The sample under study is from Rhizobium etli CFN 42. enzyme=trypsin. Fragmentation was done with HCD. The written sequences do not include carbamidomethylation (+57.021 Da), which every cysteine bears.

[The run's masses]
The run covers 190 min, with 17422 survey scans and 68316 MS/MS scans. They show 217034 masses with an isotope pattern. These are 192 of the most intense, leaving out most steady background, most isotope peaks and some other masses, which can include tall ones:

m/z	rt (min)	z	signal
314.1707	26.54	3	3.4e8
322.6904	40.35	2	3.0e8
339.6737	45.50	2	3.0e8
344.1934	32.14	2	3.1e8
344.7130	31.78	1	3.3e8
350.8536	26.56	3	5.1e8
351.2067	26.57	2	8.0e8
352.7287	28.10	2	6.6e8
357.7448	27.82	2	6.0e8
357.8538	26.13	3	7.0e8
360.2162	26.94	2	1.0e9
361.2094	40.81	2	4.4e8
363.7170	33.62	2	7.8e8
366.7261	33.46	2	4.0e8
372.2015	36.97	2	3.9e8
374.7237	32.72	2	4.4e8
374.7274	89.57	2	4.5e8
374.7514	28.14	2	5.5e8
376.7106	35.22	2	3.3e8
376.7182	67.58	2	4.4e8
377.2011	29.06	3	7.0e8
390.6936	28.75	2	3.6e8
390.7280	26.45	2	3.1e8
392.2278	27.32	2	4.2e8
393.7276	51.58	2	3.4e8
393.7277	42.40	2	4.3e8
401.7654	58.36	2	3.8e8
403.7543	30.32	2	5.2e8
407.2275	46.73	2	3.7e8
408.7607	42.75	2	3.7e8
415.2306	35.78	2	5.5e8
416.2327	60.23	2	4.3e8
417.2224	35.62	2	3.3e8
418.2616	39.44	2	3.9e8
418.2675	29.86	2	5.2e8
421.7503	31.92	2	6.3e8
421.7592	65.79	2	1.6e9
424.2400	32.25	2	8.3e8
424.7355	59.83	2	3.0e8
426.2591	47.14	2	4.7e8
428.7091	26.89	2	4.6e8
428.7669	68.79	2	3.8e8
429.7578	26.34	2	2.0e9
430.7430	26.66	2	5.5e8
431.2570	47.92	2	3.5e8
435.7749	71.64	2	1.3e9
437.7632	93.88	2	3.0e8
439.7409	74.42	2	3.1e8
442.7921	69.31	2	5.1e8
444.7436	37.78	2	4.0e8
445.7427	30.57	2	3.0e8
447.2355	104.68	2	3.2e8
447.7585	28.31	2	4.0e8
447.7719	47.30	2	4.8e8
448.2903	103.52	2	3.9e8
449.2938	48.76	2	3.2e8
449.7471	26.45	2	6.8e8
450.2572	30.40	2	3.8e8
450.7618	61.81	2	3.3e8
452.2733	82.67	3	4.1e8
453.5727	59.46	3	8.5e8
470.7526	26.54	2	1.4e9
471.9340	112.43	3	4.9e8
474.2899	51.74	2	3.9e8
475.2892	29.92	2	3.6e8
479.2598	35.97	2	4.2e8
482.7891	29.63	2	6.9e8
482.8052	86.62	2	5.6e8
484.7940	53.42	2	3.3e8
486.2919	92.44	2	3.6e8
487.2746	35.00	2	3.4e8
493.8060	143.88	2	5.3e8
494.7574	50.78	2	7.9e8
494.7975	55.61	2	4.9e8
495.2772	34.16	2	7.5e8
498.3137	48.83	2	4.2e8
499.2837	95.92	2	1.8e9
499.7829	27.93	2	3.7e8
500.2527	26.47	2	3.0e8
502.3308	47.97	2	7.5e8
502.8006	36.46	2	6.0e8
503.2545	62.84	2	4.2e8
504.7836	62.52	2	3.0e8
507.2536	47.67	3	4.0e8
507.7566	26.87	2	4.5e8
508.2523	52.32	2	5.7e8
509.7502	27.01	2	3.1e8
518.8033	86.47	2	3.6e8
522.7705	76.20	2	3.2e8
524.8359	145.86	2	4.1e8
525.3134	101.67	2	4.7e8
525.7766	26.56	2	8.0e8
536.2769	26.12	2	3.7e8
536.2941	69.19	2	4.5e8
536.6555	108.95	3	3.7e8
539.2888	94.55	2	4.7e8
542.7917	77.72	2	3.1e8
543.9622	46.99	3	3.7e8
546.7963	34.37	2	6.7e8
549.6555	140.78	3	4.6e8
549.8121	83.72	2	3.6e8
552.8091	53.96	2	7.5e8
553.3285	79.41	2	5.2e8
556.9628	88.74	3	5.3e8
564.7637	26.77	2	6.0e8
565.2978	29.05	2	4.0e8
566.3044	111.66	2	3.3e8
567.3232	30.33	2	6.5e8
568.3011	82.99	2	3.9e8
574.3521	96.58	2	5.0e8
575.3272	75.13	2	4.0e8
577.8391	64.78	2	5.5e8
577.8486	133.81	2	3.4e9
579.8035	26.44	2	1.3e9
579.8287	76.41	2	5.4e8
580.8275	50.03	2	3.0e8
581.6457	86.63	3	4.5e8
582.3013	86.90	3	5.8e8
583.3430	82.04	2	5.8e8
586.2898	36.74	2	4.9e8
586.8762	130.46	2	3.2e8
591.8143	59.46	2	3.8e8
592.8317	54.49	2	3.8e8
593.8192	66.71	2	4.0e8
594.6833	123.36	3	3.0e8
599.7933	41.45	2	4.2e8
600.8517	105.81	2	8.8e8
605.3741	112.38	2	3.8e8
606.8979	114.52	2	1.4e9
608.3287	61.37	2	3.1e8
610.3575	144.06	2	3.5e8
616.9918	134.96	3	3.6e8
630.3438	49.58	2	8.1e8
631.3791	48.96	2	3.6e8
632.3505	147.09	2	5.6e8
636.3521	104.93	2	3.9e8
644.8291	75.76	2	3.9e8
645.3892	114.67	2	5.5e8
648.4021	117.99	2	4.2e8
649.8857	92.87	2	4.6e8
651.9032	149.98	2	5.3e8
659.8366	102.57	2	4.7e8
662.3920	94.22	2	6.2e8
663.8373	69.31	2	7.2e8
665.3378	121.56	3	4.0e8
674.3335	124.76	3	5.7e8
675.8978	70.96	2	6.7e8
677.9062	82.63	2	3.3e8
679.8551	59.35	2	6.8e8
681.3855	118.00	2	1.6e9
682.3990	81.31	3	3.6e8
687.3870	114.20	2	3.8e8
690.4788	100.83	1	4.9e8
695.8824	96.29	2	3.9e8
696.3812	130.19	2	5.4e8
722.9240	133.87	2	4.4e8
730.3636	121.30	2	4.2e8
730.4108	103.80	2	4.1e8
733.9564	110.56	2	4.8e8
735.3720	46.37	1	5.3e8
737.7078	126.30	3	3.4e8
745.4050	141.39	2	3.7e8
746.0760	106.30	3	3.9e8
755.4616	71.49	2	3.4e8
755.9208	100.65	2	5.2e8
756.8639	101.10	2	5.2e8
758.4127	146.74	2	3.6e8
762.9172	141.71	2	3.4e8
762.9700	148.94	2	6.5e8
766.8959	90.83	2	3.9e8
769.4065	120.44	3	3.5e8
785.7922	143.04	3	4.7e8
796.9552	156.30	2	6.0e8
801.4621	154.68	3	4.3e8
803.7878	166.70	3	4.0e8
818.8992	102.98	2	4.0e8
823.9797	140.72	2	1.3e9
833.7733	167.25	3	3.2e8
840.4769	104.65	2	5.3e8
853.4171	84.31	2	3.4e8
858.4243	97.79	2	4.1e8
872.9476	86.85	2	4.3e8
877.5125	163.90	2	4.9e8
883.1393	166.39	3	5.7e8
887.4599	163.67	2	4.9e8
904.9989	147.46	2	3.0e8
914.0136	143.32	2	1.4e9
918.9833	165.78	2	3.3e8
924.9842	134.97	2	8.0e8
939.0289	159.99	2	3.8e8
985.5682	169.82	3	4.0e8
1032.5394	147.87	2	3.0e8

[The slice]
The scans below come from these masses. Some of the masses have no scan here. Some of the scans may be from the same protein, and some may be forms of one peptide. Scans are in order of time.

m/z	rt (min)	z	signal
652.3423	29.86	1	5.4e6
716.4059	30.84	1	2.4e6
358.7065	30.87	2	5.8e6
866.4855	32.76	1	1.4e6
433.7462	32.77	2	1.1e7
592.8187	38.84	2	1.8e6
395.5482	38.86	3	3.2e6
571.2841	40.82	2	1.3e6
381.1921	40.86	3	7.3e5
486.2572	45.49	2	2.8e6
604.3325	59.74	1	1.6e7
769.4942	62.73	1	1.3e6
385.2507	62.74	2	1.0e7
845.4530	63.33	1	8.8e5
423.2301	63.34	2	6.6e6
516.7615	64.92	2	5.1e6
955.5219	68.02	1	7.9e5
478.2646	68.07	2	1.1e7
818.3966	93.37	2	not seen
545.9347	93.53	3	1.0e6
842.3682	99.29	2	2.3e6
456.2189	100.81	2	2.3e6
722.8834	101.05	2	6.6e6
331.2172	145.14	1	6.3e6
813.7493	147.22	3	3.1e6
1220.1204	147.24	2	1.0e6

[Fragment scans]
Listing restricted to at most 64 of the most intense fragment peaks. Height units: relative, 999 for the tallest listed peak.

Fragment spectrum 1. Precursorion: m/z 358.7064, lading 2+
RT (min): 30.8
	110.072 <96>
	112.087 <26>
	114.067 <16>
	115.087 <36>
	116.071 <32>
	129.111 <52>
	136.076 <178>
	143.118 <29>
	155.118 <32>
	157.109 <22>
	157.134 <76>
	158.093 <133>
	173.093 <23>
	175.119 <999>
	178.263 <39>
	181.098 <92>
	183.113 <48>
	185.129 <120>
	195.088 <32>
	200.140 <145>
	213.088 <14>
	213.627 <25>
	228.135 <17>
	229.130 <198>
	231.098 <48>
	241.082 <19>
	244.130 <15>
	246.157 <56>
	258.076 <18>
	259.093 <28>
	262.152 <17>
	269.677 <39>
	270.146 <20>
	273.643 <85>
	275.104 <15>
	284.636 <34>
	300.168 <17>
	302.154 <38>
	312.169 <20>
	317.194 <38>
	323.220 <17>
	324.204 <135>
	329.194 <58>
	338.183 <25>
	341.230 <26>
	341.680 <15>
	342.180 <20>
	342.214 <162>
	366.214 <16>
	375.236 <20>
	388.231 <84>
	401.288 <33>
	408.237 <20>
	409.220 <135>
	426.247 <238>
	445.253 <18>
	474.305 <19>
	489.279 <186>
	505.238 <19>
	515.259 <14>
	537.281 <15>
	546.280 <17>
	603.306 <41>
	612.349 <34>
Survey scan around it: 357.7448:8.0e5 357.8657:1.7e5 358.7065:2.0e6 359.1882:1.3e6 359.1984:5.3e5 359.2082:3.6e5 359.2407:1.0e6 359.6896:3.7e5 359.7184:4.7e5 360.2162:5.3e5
Ion assignments:
175.12: y1 +R
246.16: y2 +A
317.19: y3 +A
388.23: y4 +A
489.28: y5 +T
228.14: b2 +NL
157.11: y1-H2O
158.09: y1-NH3
229.13: y2-NH3
300.17: y3-NH3
200.14: a2
173.09: TA internal
244.13: TAA internal
112.09: imm. R-NH3
Likeliest peptide: NLTAAAR
Estimated probability: 98%
Protein: Nod transcriptional regulator protein, LysR family (RHE_PD00318, Q8KKQ0)

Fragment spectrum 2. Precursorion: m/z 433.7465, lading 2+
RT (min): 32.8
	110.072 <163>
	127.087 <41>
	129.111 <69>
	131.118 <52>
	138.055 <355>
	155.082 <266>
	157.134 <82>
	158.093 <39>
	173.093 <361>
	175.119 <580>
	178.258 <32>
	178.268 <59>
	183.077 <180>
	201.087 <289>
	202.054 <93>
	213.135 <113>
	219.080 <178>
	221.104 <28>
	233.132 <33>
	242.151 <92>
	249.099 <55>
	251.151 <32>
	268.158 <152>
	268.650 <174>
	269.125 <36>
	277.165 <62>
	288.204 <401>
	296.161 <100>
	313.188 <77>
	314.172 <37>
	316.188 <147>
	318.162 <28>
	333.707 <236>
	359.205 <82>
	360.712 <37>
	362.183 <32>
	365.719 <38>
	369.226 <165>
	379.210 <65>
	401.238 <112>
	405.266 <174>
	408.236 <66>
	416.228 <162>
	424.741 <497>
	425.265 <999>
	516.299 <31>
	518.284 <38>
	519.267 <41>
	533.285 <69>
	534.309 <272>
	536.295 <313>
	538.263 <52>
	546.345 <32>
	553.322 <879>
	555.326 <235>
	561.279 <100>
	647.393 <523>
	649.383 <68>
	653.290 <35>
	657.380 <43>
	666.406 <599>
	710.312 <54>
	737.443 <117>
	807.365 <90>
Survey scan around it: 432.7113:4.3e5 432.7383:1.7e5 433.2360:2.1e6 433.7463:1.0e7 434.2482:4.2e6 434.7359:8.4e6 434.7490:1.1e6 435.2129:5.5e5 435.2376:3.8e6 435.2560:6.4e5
Ion assignments:
175.12: y1 +R
288.20: y2 +I
425.27: y3 +H
553.32: y4 +Q
277.17: y4²⁺
666.41: y5 +L
333.71: y5²⁺
737.44: y6 +A
369.23: y6²⁺
201.09: b2 +EA
314.17: b3 +L
158.09: y1-NH3
408.24: y3-NH3
536.30: y4-NH3
268.65: y4-NH3²⁺
649.38: y5-NH3
360.71: y6-NH3²⁺
183.08: b2-H2O
296.16: b3-H2O
561.28: b5-H2O
173.09: a2
424.74: prec-H2O²⁺
242.15: LQ internal
251.15: HI internal
313.19: ALQ internal
379.21: LQH internal
110.07: imm. H
Likeliest peptide: EALQHIR
Estimated probability: 99%
Protein: Nod transcriptional regulator protein, LysR family (RHE_PD00318, Q8KKQ0)

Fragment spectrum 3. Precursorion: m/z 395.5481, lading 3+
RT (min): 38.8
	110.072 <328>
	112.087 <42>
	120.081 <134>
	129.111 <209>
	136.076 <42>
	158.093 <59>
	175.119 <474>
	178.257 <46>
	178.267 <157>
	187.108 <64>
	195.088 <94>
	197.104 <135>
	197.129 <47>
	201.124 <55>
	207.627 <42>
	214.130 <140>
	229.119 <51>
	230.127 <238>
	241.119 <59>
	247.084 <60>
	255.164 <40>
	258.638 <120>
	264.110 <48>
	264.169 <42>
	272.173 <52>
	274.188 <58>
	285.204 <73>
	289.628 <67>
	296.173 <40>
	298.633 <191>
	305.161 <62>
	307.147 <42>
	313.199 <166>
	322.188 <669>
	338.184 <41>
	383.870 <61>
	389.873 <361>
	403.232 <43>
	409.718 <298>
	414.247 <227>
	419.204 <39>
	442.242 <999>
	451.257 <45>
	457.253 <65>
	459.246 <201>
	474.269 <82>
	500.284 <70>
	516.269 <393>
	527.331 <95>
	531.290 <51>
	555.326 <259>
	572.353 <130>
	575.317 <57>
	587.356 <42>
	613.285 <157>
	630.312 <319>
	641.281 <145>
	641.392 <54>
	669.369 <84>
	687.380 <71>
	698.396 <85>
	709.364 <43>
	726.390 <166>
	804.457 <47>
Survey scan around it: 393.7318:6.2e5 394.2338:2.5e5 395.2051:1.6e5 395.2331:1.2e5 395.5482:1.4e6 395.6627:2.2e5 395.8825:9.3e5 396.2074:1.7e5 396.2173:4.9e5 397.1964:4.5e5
Ion assignments:
175.12: y1 +R
322.19: y2 +F
459.25: y3 +H
230.13: y3²⁺
516.27: y4 +G
258.64: y4²⁺
630.31: y5 +N
214.13: b2 +GR
313.20: b3 +V
442.24: b4 +E
555.33: b5 +I
669.37: b6 +N
726.39: b7 +G
158.09: y1-NH3
305.16: y2-NH3
613.29: y5-NH3
307.15: y5-NH3²⁺
197.10: b2-NH3
296.17: b3-NH3
709.36: b7-NH3
285.20: a3
414.25: a4
527.33: a5
698.40: a7
389.87: prec-NH3³⁺
195.09: GH internal
201.12: VE-CO internal
229.12: VE internal
110.07: imm. H
112.09: imm. R-NH3
120.08: imm. F
Likeliest peptide: GRVEINGHFR
Estimated probability: 99%
Protein: Dihydrolipoyl dehydrogenase (lpdAch2, Q2K3F8)

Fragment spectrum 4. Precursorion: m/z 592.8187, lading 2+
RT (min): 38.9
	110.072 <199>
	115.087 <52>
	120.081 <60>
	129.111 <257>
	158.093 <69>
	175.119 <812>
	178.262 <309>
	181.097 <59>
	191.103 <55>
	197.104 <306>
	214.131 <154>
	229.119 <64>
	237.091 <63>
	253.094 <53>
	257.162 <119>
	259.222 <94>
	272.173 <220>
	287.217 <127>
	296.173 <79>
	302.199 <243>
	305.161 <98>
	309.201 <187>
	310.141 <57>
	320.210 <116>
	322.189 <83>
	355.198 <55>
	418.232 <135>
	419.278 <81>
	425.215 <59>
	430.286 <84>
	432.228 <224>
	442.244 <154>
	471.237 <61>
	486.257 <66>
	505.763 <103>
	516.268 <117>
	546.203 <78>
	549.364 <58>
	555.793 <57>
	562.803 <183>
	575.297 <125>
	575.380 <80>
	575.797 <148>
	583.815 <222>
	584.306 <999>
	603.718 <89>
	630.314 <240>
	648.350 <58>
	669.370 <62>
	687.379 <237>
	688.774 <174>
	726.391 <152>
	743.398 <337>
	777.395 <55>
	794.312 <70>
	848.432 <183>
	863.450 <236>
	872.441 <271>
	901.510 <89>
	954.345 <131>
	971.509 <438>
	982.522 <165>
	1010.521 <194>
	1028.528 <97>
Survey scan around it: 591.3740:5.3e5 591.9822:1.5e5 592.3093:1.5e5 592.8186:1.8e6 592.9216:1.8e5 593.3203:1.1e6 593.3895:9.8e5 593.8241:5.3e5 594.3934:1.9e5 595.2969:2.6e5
Same neutral mass as scan 3, at another charge and at about the same time. Recurring here: that scan's b2, b4, b6, b7, y1, y2, y4 and y5.
Ion assignments:
175.12: y1 +R
322.19: y2 +F
516.27: y4 +GH
630.31: y5 +N
743.40: y6 +I
872.44: y7 +E
971.51: y8 +V
486.26: y8²⁺
214.13: b2 +GR
442.24: b4 +VE
669.37: b6 +IN
726.39: b7 +G
863.45: b8 +H
432.23: b8²⁺
1010.52: b9 +F
505.76: b9²⁺
158.09: y1-NH3
305.16: y2-NH3
555.79: y9-NH3²⁺
197.10: b2-NH3
296.17: b3-NH3
425.22: b4-NH3
982.52: a9
583.82: prec-H2O²⁺
584.31: prec-NH3²⁺
229.12: VE internal
110.07: imm. H
120.08: imm. F
Likeliest peptide: GRVEINGHFR
Estimated probability: 99%
Protein: Dihydrolipoyl dehydrogenase (lpdAch2, Q2K3F8)

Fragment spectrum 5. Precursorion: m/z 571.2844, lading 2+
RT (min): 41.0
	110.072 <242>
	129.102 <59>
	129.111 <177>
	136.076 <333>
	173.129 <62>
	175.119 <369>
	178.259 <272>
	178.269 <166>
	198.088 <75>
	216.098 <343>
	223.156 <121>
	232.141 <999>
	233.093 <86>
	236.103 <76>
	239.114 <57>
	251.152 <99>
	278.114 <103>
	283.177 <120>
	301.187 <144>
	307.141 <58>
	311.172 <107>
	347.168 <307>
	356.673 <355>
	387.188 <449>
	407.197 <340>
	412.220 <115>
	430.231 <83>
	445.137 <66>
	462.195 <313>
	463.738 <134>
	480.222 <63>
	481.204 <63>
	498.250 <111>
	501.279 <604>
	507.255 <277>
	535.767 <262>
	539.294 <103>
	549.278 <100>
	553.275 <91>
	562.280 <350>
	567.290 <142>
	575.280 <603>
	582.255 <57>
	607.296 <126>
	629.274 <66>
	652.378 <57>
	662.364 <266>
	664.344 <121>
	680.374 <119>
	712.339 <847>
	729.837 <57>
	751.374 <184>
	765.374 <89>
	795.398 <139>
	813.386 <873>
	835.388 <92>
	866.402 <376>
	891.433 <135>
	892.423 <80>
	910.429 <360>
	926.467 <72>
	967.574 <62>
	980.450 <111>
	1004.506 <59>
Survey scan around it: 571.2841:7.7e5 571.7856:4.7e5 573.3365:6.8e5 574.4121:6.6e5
Ion assignments:
175.12: y1 +R
232.14: y2 +G
347.17: y3 +D
462.20: y4 +D
575.28: y5 +L
712.34: y6 +H
356.67: y6²⁺
813.39: y7 +T
407.20: y7²⁺
926.47: y8 +L
463.74: y8²⁺
507.26: y9²⁺ +S
535.77: y10²⁺ +G
216.10: b3 +AGS
430.23: b5 +LT
567.29: b6 +H
680.37: b7 +L
795.40: b8 +D
910.43: b9 +D
498.25: y9-H2O²⁺
198.09: b3-H2O
311.17: b4-H2O
412.22: b5-H2O
549.28: b6-H2O
662.36: b7-H2O
892.42: b9-H2O
539.29: a6
652.38: a7
562.28: prec-H2O²⁺
223.16: HL-CO internal
239.11: TH internal
251.15: HL internal
481.20: HLDD internal
110.07: imm. H
Likeliest peptide: AGSLTHLDDGR
Estimated probability: 99%
Protein: peptidoglycan lytic exotransglycosylase (RHE_CH00009, Q2KE93)
Likely co-fragmented peptide: YNDSYPGTAR [z=2] - b2 278.11, y5 501.28, y6 664.34, y7 751.37, y8 866.40, y9 980.45

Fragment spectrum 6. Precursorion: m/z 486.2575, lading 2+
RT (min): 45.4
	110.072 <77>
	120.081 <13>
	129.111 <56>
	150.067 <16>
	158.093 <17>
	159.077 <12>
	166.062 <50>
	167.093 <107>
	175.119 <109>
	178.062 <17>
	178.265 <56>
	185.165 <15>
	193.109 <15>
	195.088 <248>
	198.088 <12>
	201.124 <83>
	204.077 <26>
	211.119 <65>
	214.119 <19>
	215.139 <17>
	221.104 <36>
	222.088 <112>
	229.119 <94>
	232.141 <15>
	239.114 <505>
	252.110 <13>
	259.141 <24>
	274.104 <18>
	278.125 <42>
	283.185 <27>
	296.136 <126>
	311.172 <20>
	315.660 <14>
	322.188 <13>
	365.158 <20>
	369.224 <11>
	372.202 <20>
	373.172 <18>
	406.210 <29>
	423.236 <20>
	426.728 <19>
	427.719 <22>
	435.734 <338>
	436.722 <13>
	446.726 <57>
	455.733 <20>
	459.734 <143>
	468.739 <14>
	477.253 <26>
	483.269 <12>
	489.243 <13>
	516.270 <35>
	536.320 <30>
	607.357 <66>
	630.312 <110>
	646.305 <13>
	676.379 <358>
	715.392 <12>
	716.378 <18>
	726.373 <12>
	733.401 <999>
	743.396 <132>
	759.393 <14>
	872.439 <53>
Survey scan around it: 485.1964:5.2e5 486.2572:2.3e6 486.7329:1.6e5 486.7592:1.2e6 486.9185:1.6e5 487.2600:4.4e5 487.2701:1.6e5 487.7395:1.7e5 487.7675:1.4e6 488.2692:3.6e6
Against scan 3, this peptide measures about 213.12 Da lighter. Shared peaks include that scan's y1, y2, y4 and y5. Shifted by that mass: scan 3's b4 to 229.12 (b2 here).
Ion assignments:
175.12: y1 +R
322.19: y2 +F
516.27: y4 +GH
630.31: y5 +N
315.66: y5²⁺
743.40: y6 +I
372.20: y6²⁺
872.44: y7 +E
436.72: y7²⁺
229.12: b2 +VE
158.09: y1-NH3
726.37: y6-NH3
427.72: y7-H2O²⁺
201.12: a2
477.25: prec-H2O²⁺
110.07: imm. H
120.08: imm. F
Likeliest peptide: VEINGHFR
Estimated probability: 99%
Protein: Dihydrolipoyl dehydrogenase (lpdAch2, Q2K3F8)

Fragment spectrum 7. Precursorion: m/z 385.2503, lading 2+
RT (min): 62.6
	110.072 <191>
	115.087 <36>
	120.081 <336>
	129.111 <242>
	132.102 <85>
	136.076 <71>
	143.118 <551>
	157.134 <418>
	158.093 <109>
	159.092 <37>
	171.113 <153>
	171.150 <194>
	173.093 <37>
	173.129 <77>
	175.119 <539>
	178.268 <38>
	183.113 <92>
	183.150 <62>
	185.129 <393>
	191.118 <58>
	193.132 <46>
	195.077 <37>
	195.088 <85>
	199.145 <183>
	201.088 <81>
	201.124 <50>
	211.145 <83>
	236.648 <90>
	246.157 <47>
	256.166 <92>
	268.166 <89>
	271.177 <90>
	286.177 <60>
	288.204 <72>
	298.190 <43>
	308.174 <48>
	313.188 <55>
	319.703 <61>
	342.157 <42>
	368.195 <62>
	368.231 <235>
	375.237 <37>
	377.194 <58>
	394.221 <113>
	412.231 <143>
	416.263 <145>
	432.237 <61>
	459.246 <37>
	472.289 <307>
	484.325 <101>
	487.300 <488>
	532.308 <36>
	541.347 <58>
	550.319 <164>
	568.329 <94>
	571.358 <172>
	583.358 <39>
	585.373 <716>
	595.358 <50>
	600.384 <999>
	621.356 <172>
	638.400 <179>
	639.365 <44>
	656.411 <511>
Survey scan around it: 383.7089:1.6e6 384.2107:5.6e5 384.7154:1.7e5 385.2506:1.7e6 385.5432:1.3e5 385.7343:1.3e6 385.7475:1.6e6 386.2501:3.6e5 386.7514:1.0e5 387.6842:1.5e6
Ion assignments:
175.12: y1 +R
288.20: y2 +L
484.33: y4 +VP
585.37: y5 +T
656.41: y6 +A
185.13: b2 +IA
286.18: b3 +T
158.09: y1-NH3
271.18: y2-NH3
368.23: y3-NH3
638.40: y6-H2O
319.70: y6-H2O²⁺
268.17: b3-H2O
157.13: a2
Likeliest peptide: IATVPLR
Estimated probability: 85%
Not ruled out: something unlisted, 15%
Protein: Nod transcriptional regulator protein, LysR family (RHE_PD00318, Q8KKQ0)

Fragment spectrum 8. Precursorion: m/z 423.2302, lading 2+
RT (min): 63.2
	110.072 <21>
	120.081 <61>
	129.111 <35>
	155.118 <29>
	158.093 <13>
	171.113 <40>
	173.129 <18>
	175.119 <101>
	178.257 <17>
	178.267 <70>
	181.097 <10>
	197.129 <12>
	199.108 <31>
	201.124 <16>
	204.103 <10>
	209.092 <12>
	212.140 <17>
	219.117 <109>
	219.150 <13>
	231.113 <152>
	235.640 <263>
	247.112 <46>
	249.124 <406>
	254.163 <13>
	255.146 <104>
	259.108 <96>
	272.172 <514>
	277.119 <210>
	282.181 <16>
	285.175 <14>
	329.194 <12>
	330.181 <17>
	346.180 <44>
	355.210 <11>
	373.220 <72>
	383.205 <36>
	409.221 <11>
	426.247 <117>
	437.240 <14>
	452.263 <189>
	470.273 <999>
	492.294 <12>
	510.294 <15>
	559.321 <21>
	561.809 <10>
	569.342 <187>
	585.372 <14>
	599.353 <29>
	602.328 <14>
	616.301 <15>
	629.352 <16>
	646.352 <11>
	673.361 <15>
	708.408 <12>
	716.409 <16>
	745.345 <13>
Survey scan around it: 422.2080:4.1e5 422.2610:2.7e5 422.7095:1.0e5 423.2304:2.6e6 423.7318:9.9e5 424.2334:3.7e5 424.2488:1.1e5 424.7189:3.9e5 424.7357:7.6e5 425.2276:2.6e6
Ion assignments:
175.12: y1 +R
272.17: y2 +P
373.22: y3 +T
470.27: y4 +P
235.64: y4²⁺
569.34: y5 +V
285.18: y5²⁺
716.41: y6 +F
277.12: b2 +EF
158.09: y1-NH3
254.16: y2-H2O
255.15: y2-NH3
355.21: y3-H2O
452.26: y4-H2O
259.11: b2-H2O
249.12: a2
171.11: PT-CO internal
181.10: PT-H2O internal
197.13: VP internal
199.11: PT internal
120.08: imm. F
Likeliest peptide: EFVPTPR
Estimated probability: 95%
Protein: Nod transcriptional regulator protein, LysR family (RHE_PD00318, Q8KKQ0)

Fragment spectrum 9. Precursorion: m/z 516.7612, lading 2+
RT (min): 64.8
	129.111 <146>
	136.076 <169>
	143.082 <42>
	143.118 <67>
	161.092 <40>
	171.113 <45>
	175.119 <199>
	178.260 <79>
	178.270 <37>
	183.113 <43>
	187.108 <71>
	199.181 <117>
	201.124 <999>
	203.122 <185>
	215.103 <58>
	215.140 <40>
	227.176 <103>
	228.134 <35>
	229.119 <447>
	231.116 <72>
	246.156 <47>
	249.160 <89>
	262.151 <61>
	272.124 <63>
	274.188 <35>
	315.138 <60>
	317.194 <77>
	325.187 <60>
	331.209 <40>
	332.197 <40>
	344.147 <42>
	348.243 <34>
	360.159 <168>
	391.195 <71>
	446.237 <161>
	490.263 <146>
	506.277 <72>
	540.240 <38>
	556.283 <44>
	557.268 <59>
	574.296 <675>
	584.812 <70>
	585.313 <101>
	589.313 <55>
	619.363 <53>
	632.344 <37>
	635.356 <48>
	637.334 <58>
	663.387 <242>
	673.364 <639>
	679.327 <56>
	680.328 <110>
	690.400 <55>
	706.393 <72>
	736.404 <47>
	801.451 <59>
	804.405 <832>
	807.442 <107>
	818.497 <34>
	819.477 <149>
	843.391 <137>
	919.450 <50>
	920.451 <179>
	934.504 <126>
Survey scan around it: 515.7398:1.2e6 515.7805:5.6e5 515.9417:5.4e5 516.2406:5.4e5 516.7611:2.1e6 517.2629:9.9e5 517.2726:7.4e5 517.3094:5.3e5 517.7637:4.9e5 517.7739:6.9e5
Ion assignments:
175.12: y1 +R
246.16: y2 +A
317.19: y3 +A
446.24: y4 +E
574.30: y5 +Q
673.36: y6 +V
804.41: y7 +M
229.12: b2 +DI
360.16: b3 +M
556.28: y5-H2O
557.27: y5-NH3
201.12: a2
143.08: AA internal
203.12: MV-CO internal
228.13: VQ internal
231.12: MV internal
272.12: EAA internal
Likeliest peptide: DIMVQEAAR
Estimated probability: 99%
Protein: Nod transcriptional regulator protein, LysR family (RHE_PD00318, Q8KKQ0)

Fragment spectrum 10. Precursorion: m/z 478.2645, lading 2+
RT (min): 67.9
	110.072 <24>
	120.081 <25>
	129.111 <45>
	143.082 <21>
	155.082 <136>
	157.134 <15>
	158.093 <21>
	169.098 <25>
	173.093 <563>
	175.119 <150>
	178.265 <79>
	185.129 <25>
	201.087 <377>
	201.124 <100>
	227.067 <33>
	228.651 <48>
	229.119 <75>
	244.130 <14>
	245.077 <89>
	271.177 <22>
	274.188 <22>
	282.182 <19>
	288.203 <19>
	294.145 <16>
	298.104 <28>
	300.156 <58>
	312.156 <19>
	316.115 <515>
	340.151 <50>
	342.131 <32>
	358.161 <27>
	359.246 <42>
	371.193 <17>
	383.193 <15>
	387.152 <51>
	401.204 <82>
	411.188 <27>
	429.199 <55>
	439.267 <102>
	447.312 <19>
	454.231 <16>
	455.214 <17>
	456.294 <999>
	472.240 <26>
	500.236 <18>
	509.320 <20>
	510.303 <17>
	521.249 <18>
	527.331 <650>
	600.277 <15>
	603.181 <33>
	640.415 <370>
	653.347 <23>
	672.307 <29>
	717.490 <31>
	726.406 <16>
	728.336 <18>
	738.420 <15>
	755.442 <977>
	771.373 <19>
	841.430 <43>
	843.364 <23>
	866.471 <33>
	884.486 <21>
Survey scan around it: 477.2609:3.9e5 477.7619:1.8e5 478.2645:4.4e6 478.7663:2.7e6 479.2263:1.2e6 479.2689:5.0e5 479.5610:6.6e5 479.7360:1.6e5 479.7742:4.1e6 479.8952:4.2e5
Ion assignments:
175.12: y1 +R
288.20: y2 +I
456.29: y4 +PA
228.65: y4²⁺
527.33: y5 +A
640.42: y6 +L
755.44: y7 +D
884.49: y8 +E
201.09: b2 +AE
316.12: b3 +D
429.20: b4 +L
500.24: b5 +A
158.09: y1-NH3
271.18: y2-NH3
439.27: y4-NH3
510.30: y5-NH3
738.42: y7-NH3
866.47: y8-H2O
298.10: b3-H2O
411.19: b4-H2O
173.09: a2
401.20: a4
472.24: a5
157.13: LA-CO internal
169.10: AP internal
185.13: LA internal
201.12: DL-CO internal
227.07: ED-H2O internal
229.12: DL internal
245.08: ED internal
282.18: LAP internal
300.16: DLA internal
340.15: EDL-H2O internal
358.16: EDL internal
Likeliest peptide: AEDLAPAIR
Estimated probability: 99%
Protein: Nod transcriptional regulator protein, LysR family (RHE_PD00318, Q8KKQ0)

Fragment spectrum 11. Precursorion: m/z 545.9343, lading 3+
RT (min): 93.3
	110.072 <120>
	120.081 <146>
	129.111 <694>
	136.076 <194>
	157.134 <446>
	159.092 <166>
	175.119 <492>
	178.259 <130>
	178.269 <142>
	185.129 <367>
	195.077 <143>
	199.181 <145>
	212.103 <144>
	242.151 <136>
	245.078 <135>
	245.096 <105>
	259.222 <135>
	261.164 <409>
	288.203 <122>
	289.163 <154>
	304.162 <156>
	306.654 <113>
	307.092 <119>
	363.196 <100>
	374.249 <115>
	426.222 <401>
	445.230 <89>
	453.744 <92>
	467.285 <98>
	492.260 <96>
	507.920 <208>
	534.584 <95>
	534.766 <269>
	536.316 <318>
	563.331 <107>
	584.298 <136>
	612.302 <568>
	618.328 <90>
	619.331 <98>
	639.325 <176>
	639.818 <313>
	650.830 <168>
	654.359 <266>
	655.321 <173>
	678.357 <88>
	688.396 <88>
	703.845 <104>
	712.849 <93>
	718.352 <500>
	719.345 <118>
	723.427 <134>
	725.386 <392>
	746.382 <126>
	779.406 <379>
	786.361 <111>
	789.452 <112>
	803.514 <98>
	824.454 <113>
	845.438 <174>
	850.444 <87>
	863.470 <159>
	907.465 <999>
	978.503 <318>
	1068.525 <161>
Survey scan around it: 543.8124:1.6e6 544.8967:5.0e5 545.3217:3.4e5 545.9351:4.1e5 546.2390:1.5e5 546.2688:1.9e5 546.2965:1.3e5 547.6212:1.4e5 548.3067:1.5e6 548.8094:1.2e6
Ion assignments:
175.12: y1 +R
289.16: y2 +N
426.22: y3 +H
612.30: y4 +W
306.65: y4²⁺
725.39: y5 +L
363.20: y5²⁺
824.45: y6 +V
1068.53: y8 +DE
534.77: y8²⁺
584.30: y9²⁺ +V
712.85: y11²⁺ +EQ
507.92: y12³⁺ +P
212.10: b2 +NP
639.33: y10-H2O²⁺
639.82: y10-NH3²⁺
703.85: y11-H2O²⁺
195.08: b2-NH3
110.07: imm. H
159.09: imm. W
Likeliest peptide: NPEQVDEVLWHNR
Estimated probability: 99%
Protein: peptidoglycan lytic exotransglycosylase (RHE_CH00009, Q2KE93)

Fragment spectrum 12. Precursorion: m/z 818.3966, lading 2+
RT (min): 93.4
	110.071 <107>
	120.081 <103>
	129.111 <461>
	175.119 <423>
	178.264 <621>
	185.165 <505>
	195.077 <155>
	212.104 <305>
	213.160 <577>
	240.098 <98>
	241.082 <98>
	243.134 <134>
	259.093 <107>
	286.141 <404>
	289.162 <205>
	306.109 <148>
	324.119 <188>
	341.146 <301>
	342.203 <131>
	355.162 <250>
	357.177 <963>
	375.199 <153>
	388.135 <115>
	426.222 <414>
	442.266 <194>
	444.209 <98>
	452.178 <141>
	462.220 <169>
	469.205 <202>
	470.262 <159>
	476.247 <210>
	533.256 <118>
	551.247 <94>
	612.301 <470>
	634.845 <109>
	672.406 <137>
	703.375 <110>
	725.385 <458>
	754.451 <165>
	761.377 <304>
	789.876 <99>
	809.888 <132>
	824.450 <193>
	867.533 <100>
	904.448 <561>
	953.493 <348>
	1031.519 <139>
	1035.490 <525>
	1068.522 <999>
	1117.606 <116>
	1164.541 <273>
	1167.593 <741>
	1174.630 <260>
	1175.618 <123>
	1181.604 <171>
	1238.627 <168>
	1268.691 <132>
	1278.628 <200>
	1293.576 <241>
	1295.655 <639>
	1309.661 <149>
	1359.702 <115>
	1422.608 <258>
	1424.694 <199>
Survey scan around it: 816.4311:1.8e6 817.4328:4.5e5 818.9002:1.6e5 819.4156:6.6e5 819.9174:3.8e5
Same neutral mass as scan 11, at another charge and at about the same time. The peaks in common include scan 11's b2, y1, y2, y3, y4, y5, y6 and y8.
Ion assignments:
175.12: y1 +R
289.16: y2 +N
426.22: y3 +H
612.30: y4 +W
725.39: y5 +L
824.45: y6 +V
953.49: y7 +E
1068.52: y8 +D
1167.59: y9 +V
1295.66: y10 +Q
1424.69: y11 +E
761.38: y12²⁺ +P
212.10: b2 +NP
341.15: b3 +E
469.21: b4 +Q
1278.63: y10-NH3
195.08: b2-NH3
324.12: b3-NH3
452.18: b4-NH3
551.25: b5-NH3
809.89: prec-NH3²⁺
185.17: VL-CO internal
213.16: VL internal
342.20: EVL internal
355.16: PEQ internal
357.18: EQV internal
110.07: imm. H
Likeliest peptide: NPEQVDEVLWHNR
Estimated probability: 99%
Protein: peptidoglycan lytic exotransglycosylase (RHE_CH00009, Q2KE93)

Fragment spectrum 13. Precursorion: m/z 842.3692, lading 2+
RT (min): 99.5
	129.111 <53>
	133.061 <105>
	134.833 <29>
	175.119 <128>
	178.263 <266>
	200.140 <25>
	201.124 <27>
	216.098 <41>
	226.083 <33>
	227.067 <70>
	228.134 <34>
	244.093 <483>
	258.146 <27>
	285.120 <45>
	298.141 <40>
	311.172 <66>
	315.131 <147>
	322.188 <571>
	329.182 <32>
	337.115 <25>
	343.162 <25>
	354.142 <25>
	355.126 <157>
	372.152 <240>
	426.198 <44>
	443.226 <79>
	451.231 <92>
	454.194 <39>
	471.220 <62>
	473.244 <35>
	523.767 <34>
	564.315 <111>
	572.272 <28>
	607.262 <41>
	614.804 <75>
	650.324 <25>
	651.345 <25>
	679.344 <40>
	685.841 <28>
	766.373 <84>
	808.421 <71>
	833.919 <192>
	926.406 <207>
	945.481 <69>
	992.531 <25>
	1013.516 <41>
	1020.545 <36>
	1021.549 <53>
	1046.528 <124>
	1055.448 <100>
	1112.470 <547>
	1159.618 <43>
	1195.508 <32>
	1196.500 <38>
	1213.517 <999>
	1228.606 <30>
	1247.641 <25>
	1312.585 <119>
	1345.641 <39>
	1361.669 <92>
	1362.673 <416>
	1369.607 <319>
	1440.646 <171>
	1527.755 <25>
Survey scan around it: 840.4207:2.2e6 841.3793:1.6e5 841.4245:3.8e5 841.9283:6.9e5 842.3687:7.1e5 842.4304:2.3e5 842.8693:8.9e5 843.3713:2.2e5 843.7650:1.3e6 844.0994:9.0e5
Ion assignments:
175.12: y1 +R
322.19: y2 +F
451.23: y3 +E
564.32: y4 +I
679.34: y5 +D
766.37: y6 +S
926.41: y7 +C
1055.45: y8 +E
1112.47: y9 +G
1213.52: y10 +T
607.26: y10²⁺
1312.59: y11 +V
1369.61: y12 +G
1440.65: y13 +A
244.09: b2 +DQ
315.13: b3 +A
372.15: b4 +G
471.22: b5 +V
572.27: b6 +T
1195.51: y10-H2O
1196.50: y10-NH3
226.08: b2-H2O
227.07: b2-NH3
354.14: b4-H2O
355.13: b4-NH3
454.19: b5-NH3
216.10: a2
443.23: a5
201.12: VT internal
228.13: AGV internal
258.15: GVT internal
329.18: AGVT internal
Likeliest peptide: DQAGVTGECSDIEFR
Estimated probability: 99%
Protein: Hypothetical conserved protein (RHE_CH03807, Q2K3N1)

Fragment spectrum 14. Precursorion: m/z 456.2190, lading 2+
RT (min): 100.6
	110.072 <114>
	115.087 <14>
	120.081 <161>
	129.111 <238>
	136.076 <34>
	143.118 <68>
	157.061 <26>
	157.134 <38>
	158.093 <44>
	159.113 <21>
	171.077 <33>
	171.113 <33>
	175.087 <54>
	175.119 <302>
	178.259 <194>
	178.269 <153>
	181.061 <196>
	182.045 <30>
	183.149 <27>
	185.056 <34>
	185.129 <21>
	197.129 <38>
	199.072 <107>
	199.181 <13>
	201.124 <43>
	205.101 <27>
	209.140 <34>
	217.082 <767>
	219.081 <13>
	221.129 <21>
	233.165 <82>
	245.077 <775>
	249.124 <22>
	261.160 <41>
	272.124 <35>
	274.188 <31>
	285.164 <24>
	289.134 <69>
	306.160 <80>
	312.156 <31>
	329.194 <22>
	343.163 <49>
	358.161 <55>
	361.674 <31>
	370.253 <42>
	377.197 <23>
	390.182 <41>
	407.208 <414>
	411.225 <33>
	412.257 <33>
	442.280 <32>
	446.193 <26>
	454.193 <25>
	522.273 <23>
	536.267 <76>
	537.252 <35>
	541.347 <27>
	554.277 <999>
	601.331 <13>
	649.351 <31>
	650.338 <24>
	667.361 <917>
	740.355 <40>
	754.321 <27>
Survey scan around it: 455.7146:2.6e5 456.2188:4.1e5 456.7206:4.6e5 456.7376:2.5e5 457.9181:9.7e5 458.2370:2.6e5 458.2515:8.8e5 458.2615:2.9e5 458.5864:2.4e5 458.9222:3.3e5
Ion assignments:
175.12: y1 +R
306.16: y2 +M
407.21: y3 +T
554.28: y4 +F
667.36: y5 +L
245.08: b2 +DE
358.16: b3 +L
158.09: y1-NH3
289.13: y2-NH3
390.18: y3-NH3
536.27: y4-H2O
537.25: y4-NH3
649.35: y5-H2O
650.34: y5-NH3
217.08: a2
221.13: FT-CO internal
233.17: LF-CO internal
249.12: FT internal
261.16: LF internal
120.08: imm. F
Likeliest peptide: DELFTMR
Estimated probability: 99%
Protein: Nod transcriptional regulator protein, LysR family (RHE_PD00318, Q8KKQ0)

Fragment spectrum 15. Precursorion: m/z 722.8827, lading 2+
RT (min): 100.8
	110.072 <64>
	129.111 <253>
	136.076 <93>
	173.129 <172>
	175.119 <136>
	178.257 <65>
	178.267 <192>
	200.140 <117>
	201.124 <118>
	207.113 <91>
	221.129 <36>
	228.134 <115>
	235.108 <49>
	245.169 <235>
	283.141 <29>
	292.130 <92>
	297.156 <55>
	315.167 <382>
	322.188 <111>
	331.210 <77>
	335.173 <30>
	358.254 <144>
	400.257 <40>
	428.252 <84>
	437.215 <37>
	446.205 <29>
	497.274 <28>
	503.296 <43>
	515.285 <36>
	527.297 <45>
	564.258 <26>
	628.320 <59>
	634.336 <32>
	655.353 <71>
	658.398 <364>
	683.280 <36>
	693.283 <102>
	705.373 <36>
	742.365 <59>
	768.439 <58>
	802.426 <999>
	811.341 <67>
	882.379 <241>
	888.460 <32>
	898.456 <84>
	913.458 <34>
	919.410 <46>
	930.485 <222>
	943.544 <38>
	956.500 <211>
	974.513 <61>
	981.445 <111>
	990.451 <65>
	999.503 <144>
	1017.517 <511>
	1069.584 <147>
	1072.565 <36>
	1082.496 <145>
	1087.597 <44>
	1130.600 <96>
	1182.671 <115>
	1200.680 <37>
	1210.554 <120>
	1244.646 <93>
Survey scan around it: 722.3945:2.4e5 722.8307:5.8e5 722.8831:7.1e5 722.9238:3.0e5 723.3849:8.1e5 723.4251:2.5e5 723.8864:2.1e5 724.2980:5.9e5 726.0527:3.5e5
Ion assignments:
175.12: y1 +R
503.30: y5
634.34: y6 +M
705.37: y7 +A
802.43: y8 +P
930.49: y9 +Q
1017.52: y10 +S
1130.60: y11 +L
1244.65: y12 +N
201.12: b2 +SI
315.17: b3 +N
428.25: b4 +L
515.29: b5 +S
913.46: y9-NH3
999.50: y10-H2O
297.16: b3-H2O
497.27: b5-H2O
173.13: a2
400.26: a4
200.14: IN-CO internal
228.13: IN internal
Likeliest peptide: SINLSQPAMSAAVR
Estimated probability: 99%
Protein: Nod transcriptional regulator protein, LysR family (RHE_PD00318, Q8KKQ0)

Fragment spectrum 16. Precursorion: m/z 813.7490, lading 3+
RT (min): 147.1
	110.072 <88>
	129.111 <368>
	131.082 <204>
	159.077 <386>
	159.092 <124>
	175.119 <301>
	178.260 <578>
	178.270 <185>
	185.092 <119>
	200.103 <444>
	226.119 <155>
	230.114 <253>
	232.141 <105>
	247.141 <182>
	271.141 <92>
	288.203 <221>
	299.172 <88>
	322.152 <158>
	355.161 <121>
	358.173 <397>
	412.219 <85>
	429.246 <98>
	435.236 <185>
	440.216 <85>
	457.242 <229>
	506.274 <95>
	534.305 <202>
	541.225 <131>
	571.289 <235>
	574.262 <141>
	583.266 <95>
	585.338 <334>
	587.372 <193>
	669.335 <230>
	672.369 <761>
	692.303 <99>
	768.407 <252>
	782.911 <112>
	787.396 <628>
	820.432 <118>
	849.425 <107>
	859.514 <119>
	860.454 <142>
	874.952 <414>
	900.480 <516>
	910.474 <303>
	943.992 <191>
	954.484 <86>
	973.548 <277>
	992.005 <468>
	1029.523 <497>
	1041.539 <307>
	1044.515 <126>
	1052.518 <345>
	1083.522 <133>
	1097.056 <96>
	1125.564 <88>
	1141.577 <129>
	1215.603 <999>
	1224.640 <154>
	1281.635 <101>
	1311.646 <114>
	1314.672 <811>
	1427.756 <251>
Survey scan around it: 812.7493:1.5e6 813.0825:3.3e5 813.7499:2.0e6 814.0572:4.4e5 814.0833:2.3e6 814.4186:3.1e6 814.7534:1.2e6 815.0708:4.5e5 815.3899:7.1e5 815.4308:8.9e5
Ion assignments:
175.12: y1 +R
288.20: y2 +I
585.34: y5 +PAE
672.37: y6 +S
787.40: y7 +D
900.48: y8 +L
1029.52: y9 +E
1215.60: y10 +W
1314.67: y11 +V
1427.76: y12 +I
782.91: y13²⁺ +H
874.95: y15²⁺ +PS
910.47: y16²⁺ +A
992.01: y17²⁺ +Y
1041.54: y18²⁺ +V
159.08: b2 +SA
230.11: b3 +A
358.17: b4 +Q
457.24: b5 +V
1125.56: b11
1224.64: b12 +V
1097.06: y19-NH3²⁺
440.22: b5-NH3
131.08: a2
429.25: a5
185.09: PS internal
200.10: AQ internal
271.14: AAQ internal
299.17: AQV internal
322.15: PSH internal
435.24: PSHI internal
534.31: PSHIV internal
110.07: imm. H
159.09: imm. W
Likeliest peptide: SAAQVYAPSHIVWELDSPAEIR
Estimated probability: 99%
Protein: Hypothetical conserved protein (RHE_CH03807, Q2K3N1)

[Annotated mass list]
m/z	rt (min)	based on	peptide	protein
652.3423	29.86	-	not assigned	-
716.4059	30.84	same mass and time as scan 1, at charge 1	NLTAAAR	Nod transcriptional regulator protein, LysR family (Q8KKQ0)
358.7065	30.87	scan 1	NLTAAAR	Nod transcriptional regulator protein, LysR family (Q8KKQ0)
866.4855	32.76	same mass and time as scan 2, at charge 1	EALQHIR	Nod transcriptional regulator protein, LysR family (Q8KKQ0)
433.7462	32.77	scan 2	EALQHIR	Nod transcriptional regulator protein, LysR family (Q8KKQ0)
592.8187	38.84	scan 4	GRVEINGHFR	lpdAch2
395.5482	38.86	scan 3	GRVEINGHFR	lpdAch2
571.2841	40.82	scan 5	AGSLTHLDDGR	peptidoglycan lytic exotransglycosylase (Q2KE93)
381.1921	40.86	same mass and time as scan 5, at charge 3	AGSLTHLDDGR	peptidoglycan lytic exotransglycosylase (Q2KE93)
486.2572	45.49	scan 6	VEINGHFR	lpdAch2
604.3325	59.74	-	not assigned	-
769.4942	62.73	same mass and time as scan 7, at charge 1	IATVPLR	Nod transcriptional regulator protein, LysR family (Q8KKQ0)
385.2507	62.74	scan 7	IATVPLR	Nod transcriptional regulator protein, LysR family (Q8KKQ0)
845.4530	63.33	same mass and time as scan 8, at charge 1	EFVPTPR	Nod transcriptional regulator protein, LysR family (Q8KKQ0)
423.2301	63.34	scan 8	EFVPTPR	Nod transcriptional regulator protein, LysR family (Q8KKQ0)
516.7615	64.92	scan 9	DIMVQEAAR	Nod transcriptional regulator protein, LysR family (Q8KKQ0)
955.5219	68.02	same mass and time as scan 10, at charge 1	AEDLAPAIR	Nod transcriptional regulator protein, LysR family (Q8KKQ0)
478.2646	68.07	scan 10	AEDLAPAIR	Nod transcriptional regulator protein, LysR family (Q8KKQ0)
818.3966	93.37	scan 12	NPEQVDEVLWHNR	peptidoglycan lytic exotransglycosylase (Q2KE93)
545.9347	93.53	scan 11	NPEQVDEVLWHNR	peptidoglycan lytic exotransglycosylase (Q2KE93)
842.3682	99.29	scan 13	DQAGVTGECSDIEFR	Hypothetical conserved protein (Q2K3N1)
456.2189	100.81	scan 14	DELFTMR	Nod transcriptional regulator protein, LysR family (Q8KKQ0)
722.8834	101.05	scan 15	SINLSQPAMSAAVR	Nod transcriptional regulator protein, LysR family (Q8KKQ0)
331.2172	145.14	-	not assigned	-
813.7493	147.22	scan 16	SAAQVYAPSHIVWELDSPAEIR	Hypothetical conserved protein (Q2K3N1)
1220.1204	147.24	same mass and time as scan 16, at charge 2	SAAQVYAPSHIVWELDSPAEIR	Hypothetical conserved protein (Q2K3N1)

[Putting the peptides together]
- Scans 1, 2, 7, 8, 9, 10, 14 and 15: 8 peptides of Nod transcriptional regulator protein, LysR family (RHE_PD00318, Q8KKQ0). These scans cover residues 22-42, 50-56, 59-81, 242-248 and 292-300 of its 302 residues.
- Scans 3, 4 and 6: 2 peptides of Dihydrolipoyl dehydrogenase (lpdAch2, Q2K3F8). These scans cover residues 295-304 of its 468 residues.
- Scans 5, 11 and 12: 2 peptides of peptidoglycan lytic exotransglycosylase (RHE_CH00009, Q2KE93). These scans cover residues 215-227 and 275-285 of its 342 residues.
- Scans 13 and 16: 2 peptides of Hypothetical conserved protein (RHE_CH03807, Q2K3N1). These scans cover residues 55-69 and 100-121 of its 338 residues.